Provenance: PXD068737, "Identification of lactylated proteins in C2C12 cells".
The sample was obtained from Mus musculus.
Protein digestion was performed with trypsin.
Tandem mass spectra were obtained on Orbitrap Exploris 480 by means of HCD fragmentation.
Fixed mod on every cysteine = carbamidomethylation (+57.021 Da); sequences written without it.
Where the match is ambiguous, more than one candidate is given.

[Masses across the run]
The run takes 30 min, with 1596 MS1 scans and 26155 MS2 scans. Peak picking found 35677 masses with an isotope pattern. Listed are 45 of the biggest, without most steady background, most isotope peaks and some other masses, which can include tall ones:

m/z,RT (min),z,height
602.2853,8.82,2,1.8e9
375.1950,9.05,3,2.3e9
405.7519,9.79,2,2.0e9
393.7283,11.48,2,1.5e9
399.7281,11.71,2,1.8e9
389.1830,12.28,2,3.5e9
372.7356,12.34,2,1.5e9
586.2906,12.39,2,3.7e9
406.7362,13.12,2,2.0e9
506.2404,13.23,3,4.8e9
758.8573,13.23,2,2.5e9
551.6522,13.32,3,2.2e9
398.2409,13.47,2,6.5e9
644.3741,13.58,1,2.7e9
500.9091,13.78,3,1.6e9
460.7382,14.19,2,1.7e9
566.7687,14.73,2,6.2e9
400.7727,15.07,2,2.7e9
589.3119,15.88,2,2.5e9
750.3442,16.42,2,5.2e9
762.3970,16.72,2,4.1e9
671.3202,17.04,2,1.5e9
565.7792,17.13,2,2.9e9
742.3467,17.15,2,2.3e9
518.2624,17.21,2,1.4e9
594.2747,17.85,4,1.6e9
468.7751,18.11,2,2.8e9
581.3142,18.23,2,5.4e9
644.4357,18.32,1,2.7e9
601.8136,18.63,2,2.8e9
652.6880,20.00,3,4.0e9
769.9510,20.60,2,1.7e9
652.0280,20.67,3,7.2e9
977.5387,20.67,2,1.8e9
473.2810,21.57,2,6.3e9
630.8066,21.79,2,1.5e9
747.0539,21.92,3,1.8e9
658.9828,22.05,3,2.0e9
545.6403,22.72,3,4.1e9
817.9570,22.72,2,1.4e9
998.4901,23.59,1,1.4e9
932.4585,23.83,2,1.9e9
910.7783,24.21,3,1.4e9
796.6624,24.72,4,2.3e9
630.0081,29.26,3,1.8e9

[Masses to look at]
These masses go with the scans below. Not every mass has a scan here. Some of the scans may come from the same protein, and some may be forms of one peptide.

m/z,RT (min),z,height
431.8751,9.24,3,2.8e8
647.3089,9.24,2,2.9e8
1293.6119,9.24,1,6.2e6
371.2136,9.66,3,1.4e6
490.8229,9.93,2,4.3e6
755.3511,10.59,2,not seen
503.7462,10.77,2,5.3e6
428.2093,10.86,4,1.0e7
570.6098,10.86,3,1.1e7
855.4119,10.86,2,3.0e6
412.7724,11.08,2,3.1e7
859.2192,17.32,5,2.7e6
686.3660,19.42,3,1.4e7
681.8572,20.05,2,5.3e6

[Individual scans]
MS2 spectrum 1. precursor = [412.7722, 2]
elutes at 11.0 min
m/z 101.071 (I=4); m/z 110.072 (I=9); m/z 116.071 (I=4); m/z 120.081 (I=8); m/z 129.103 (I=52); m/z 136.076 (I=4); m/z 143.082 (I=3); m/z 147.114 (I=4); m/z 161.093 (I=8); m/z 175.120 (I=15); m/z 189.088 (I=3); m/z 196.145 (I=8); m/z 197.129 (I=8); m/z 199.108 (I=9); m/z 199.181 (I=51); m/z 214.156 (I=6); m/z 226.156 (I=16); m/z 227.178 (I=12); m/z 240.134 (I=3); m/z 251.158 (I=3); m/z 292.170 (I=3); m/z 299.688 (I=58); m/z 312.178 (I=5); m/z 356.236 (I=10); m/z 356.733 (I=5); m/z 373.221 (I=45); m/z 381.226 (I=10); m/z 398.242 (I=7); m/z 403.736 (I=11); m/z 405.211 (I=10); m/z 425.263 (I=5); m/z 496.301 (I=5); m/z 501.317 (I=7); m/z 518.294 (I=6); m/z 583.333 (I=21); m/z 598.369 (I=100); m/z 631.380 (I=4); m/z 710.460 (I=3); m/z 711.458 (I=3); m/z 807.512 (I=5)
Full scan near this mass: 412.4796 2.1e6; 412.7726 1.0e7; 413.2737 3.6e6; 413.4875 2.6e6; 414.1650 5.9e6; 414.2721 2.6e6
Peak labels: 175.12 is y(1); 199.11 is internal PT; 199.18 is a(2); 226.16 is internal PK; 227.18 is b(2); 299.69 is y(5)++; 373.22 is y(3); 501.32 is y(4); 598.37 is y(5); 711.46 is y(6)
Leading candidate: ILPKPTR
Confidence: firm
Other possibilities: none found
Protein: Small ribosomal subunit protein eS7 (Rps7, P62082)

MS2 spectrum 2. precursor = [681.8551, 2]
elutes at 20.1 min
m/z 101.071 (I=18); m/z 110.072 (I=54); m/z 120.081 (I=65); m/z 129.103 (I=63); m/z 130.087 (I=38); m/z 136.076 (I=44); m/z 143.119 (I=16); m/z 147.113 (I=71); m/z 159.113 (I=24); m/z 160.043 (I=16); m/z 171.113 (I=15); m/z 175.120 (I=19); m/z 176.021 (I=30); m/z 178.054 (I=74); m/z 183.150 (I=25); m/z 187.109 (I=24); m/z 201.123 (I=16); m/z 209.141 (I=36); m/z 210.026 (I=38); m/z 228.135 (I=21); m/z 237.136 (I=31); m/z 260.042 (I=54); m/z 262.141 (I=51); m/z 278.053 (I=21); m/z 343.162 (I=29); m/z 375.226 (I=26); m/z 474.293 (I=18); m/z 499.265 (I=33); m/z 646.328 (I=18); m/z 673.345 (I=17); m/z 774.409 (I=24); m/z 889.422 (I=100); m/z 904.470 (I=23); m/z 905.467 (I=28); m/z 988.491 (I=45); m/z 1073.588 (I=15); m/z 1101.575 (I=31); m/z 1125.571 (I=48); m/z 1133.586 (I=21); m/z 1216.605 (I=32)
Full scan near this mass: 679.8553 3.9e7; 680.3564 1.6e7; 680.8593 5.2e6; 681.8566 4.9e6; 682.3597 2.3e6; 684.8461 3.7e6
Peak labels: 101.07 is imm Q; 120.08 is imm F; 129.10 is y(1)-H2O; 130.09 is y(1)-NH3; 147.11 is y(1); 262.14 is y(2); 343.16 is internal NLD; 375.23 is y(3); 474.29 is y(4); 499.27 is b(4); 646.33 is b(5); 673.35 is precursor-NH3++; 889.42 is b(7); 988.49 is b(8); 1101.58 is b(9); 1216.61 is b(10)
Leading candidate: RNLDFQDVLDK
Confidence: firm
Other possibilities: none found
Protein: RNA-splicing ligase RtcB homolog (Rtcb, Q99LF4)

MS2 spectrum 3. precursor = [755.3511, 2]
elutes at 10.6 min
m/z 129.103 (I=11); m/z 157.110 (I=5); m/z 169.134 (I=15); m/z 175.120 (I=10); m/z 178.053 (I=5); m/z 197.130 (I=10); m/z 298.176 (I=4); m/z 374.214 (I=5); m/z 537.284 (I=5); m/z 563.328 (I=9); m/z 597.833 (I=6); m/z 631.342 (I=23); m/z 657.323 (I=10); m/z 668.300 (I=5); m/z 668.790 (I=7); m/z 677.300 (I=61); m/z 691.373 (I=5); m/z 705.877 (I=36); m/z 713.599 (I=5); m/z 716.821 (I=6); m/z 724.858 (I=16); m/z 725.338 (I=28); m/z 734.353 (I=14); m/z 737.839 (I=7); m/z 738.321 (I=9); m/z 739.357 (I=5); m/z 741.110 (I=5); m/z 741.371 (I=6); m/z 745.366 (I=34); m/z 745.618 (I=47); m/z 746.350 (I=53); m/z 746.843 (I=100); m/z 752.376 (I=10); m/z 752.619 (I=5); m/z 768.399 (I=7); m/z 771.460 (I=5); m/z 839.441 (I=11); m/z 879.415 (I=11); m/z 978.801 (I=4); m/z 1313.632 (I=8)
Peak labels: none
Leading candidate: not identified

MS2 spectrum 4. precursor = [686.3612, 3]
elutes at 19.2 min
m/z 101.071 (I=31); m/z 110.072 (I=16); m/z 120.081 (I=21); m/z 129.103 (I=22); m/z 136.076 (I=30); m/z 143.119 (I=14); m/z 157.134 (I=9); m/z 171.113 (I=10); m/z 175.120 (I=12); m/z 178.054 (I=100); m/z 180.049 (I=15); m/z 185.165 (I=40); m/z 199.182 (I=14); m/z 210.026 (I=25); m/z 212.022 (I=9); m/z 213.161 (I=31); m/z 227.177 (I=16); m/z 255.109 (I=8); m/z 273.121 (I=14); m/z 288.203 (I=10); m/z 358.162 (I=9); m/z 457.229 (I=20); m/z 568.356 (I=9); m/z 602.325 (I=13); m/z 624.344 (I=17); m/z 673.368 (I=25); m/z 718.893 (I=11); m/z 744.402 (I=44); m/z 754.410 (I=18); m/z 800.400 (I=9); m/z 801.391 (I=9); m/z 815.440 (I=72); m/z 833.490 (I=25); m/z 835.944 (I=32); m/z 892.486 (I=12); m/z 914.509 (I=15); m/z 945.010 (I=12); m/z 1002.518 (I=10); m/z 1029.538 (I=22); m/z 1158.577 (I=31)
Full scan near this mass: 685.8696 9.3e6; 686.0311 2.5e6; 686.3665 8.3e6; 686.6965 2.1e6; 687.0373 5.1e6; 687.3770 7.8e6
Peak labels: 101.07 is imm Q; 110.07 is imm H; 120.08 is imm F; 136.08 is imm Y; 175.12 is y(1); 1002.52 is y(9)
Leading candidate: STFIQEHLVSAGYVHVNR
Confidence: tentative
Other possibilities: none found
Protein: Bifunctional polynucleotide phosphatase/kinase (Pnkp, Q9JLV6), if the peptide is right
Probable co-eluting peptide: VLEDVAAAEQGLR, charge 2, m/z 685.87; its peaks: 213.16 is b(2); 288.20 is y(2); 457.23 is b(4); 602.33 is y(5); 673.37 is y(6); 744.40 is y(7); 815.44 is y(8); 914.51 is y(9); 1029.54 is y(10); 1158.58 is y(11)

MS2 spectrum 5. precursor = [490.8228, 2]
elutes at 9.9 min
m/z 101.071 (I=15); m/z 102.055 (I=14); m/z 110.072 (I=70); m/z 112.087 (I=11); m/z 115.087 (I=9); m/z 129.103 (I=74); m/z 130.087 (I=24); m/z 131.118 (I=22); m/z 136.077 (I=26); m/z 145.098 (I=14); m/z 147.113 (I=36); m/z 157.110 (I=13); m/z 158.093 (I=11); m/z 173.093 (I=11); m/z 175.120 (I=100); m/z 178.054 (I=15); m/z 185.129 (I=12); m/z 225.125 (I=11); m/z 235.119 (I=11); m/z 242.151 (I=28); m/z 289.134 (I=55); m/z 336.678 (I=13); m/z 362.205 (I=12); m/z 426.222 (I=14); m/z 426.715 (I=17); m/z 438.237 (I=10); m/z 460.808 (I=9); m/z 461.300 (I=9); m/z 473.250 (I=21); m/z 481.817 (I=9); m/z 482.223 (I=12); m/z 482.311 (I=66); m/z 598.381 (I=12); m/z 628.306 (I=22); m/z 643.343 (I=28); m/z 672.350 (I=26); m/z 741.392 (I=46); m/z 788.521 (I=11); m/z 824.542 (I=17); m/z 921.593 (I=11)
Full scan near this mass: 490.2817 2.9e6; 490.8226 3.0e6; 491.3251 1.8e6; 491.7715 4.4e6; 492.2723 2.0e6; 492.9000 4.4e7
Peak labels: 112.09 is imm R-NH3; 157.11 is y(1)-H2O; 158.09 is y(1)-NH3; 175.12 is y(1); 242.15 is y(4)-H2O++; 481.82 is precursor-H2O++; 482.31 is precursor-NH3++; 788.52 is b(7)-H2O; 824.54 is y(7)
Leading candidate: RILPKPTR
Confidence: good
Other possibilities: none found
Protein: Small ribosomal subunit protein eS7 (Rps7, P62082)

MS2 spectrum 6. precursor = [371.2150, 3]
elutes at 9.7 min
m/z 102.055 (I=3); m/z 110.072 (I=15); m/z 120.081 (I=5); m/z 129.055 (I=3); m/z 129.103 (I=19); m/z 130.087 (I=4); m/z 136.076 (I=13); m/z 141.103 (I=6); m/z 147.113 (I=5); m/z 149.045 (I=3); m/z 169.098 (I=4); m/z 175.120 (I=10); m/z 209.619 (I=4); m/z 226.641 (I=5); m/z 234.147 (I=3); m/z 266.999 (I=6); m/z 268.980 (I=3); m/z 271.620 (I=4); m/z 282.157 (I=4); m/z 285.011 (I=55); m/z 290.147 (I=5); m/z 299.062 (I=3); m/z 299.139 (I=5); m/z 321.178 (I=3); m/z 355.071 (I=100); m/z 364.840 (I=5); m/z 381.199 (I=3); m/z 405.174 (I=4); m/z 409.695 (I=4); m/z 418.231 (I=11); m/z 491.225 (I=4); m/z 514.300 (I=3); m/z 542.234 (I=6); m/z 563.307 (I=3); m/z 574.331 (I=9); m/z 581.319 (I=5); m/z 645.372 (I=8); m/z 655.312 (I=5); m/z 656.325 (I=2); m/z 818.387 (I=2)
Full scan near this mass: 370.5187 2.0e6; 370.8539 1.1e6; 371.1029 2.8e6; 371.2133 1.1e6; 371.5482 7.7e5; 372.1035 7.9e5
Peak labels: 110.07 is imm H; 129.10 is y(1)-H2O; 130.09 is y(1)-NH3; 147.11 is y(1); 209.62 is y(4)++; 234.15 is y(2); 282.16 is b(5)-H2O++; 321.18 is y(3); 381.20 is b(3); 418.23 is y(4); 563.31 is b(5)-H2O; 581.32 is b(5)
Leading candidate: RHSVTLPSSK
Confidence: firm
Other possibilities: none found
Protein: mRNA decay activator protein ZFP36L1 (Zfp36l1, P23950)

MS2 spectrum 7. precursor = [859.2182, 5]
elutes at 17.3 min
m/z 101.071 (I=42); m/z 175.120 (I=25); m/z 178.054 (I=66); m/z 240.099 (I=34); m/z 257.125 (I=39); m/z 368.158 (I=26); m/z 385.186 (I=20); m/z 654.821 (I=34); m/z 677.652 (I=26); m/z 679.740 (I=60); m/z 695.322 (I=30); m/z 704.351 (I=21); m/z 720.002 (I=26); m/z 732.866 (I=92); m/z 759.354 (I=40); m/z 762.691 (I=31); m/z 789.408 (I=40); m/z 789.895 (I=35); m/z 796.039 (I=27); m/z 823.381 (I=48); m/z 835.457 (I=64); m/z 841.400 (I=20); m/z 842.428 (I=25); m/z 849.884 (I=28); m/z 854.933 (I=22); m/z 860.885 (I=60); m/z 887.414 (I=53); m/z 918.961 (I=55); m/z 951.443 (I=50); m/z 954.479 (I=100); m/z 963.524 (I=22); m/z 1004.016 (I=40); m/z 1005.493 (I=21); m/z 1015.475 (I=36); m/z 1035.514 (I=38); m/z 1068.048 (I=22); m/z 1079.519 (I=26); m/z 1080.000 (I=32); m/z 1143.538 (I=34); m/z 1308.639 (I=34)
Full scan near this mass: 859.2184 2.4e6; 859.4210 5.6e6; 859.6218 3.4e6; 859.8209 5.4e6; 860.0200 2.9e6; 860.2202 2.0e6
Peak labels: 101.07 is imm Q; 175.12 is y(1); 257.13 is internal QQ; 385.19 is internal QQQ; 654.82 is y(11)++; 695.32 is b(10)++; 704.35 is y(12)++; 720.00 is b(16)+++; 732.87 is y(13)++; 759.35 is b(11)++; 762.69 is b(17)+++; 789.41 is y(14)++; 823.38 is b(12)++; 835.46 is y(7); 854.93 is y(15)++; 887.41 is b(13)++; 918.96 is y(17)++; 951.44 is b(14)++; 954.48 is y(18)++; 963.52 is y(8); 1004.02 is y(19)++; 1015.48 is b(15)++; 1068.05 is y(20)++; 1143.54 is b(17)++; 1308.64 is y(11)
Leading candidate: LYQHYHYQQQQQQQQQQVAGAMLGVTEDQPQGHLQR
Confidence: firm
Other possibilities: none found
Protein: Class A basic helix-loop-helix protein 15 (Bhlha15, Q52L55)

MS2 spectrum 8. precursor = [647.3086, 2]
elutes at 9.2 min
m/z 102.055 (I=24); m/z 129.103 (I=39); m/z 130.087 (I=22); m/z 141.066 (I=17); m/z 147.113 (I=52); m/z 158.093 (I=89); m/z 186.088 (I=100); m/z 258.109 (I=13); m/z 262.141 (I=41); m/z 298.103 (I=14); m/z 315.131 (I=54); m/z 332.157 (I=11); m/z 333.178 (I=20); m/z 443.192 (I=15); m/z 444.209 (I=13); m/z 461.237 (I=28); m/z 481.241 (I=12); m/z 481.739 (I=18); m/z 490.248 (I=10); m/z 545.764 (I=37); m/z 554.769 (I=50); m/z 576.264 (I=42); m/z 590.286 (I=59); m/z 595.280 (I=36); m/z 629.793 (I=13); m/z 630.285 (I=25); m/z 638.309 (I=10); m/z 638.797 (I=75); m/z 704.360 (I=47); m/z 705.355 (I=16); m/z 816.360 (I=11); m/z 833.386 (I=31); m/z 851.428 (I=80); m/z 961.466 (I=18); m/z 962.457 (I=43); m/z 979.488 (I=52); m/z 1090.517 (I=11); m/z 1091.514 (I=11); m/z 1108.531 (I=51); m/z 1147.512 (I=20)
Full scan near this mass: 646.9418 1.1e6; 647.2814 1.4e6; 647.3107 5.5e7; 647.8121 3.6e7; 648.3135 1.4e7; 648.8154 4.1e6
Peak labels: 102.06 is imm E; 129.10 is y(1)-H2O; 130.09 is y(1)-NH3; 147.11 is y(1); 158.09 is a(2); 186.09 is b(2); 258.11 is internal EQ; 262.14 is y(2); 298.10 is b(3)-NH3; 315.13 is b(3); 333.18 is y(3); 443.19 is b(4); 444.21 is y(4)-NH3; 461.24 is y(4); 481.24 is y(8)-H2O++; 481.74 is y(8)-NH3++; 490.25 is y(8)++; 545.76 is y(9)-H2O++; 554.77 is y(9)++; 576.26 is y(5); 590.29 is y(10)++; 638.31 is precursor-H2O++; 638.80 is precursor-NH3++; 704.36 is y(6); 816.36 is b(7)-NH3; 833.39 is b(7); 851.43 is y(7); 962.46 is y(8)-NH3; 979.49 is y(8); 1090.52 is y(9)-H2O; 1091.51 is y(9)-NH3; 1108.53 is y(9); 1147.51 is b(10)
Leading candidate: NAEQFKDQADK
Confidence: firm
Other possibilities: none found
Protein: Myosin-9 (Myh9, Q8VDD5)

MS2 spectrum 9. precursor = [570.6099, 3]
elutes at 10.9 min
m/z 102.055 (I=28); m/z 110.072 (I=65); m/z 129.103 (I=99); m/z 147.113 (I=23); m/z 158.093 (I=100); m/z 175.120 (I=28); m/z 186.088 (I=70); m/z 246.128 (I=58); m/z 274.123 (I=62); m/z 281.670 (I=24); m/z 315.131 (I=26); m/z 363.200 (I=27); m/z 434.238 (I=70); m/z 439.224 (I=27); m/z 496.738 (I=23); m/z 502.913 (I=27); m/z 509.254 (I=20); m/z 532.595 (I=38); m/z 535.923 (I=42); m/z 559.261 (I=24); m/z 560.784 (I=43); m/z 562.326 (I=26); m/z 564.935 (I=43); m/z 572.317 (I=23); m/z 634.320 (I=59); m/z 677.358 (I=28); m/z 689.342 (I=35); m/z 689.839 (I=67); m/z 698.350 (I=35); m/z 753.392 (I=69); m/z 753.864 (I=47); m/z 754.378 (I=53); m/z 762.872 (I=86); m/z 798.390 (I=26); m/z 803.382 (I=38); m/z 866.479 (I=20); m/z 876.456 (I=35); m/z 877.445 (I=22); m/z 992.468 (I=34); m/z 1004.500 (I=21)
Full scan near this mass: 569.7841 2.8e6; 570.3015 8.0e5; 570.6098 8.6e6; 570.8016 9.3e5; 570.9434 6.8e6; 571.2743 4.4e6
Against scan 8, this peptide measures about 416.21 Da heavier. The peaks in common include that scan's b(2) and b(3). Moved by the same mass, divided by the ion's charge: that scan's y(4) to 877.45 (y(8) here), y(5) to 992.47 (y(9) here), y(8)++ to 698.35 (y(12)++ here), y(9)++ to 762.87 (y(13)++ here), y(10)++ to 798.39 (y(14)++ here).
Peak labels: 102.06 is imm E; 158.09 is a(2); 175.12 is y(1); 186.09 is b(2); 281.67 is y(5)++; 315.13 is b(3); 363.20 is y(3); 434.24 is y(4); 439.22 is y(8)++; 496.74 is y(9)++; 532.60 is y(14)+++; 560.78 is y(10)++; 564.94 is precursor-NH3+++; 634.32 is y(11)++; 677.36 is y(6); 689.34 is y(12)-H2O++; 689.84 is y(12)-NH3++; 698.35 is y(12)++; 753.86 is y(13)-H2O++; 762.87 is y(13)++; 798.39 is y(14)++; 877.45 is y(8); 992.47 is y(9)
Leading candidate: NAEQFKDQ(deam)ADKASTR
Confidence: good
Other possibilities: none found
Protein: Myosin-9 (Myh9, Q8VDD5)

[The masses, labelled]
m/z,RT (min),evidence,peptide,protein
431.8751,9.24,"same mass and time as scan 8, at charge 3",NAEQFKDQADK,Myh9
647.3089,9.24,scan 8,NAEQFKDQADK,Myh9
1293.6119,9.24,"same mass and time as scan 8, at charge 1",NAEQFKDQADK,Myh9
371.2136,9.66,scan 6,RHSVTLPSSK,Zfp36l1
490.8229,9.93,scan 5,RILPKPTR,Rps7
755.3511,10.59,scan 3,unknown,-
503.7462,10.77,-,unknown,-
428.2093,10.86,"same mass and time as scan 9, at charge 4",NAEQFKDQ(deam)ADKASTR,Myh9
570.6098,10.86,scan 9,NAEQFKDQ(deam)ADKASTR,Myh9
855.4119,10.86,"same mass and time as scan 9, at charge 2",NAEQFKDQ(deam)ADKASTR,Myh9
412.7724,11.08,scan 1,ILPKPTR,Rps7
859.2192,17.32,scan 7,LYQHYHYQQQQQQQQQQVAGAMLGVTEDQPQGHLQR,Bhlha15
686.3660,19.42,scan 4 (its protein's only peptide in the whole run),STFIQEHLVSAGYVHVNR (uncertain),"Pnkp, if the peptide is right (rests on one peptide)"
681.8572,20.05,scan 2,RNLDFQDVLDK,Rtcb

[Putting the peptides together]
- Scans 1 and 5: 2 peptides of Small ribosomal subunit protein eS7 (Rps7, P62082). These scans cover residues 99-106 of its 194 residues.
- Scans 8 and 9: 2 peptides of Myosin-9 (Myh9, Q8VDD5). These scans cover residues 1857-1871 of its 1960 residues.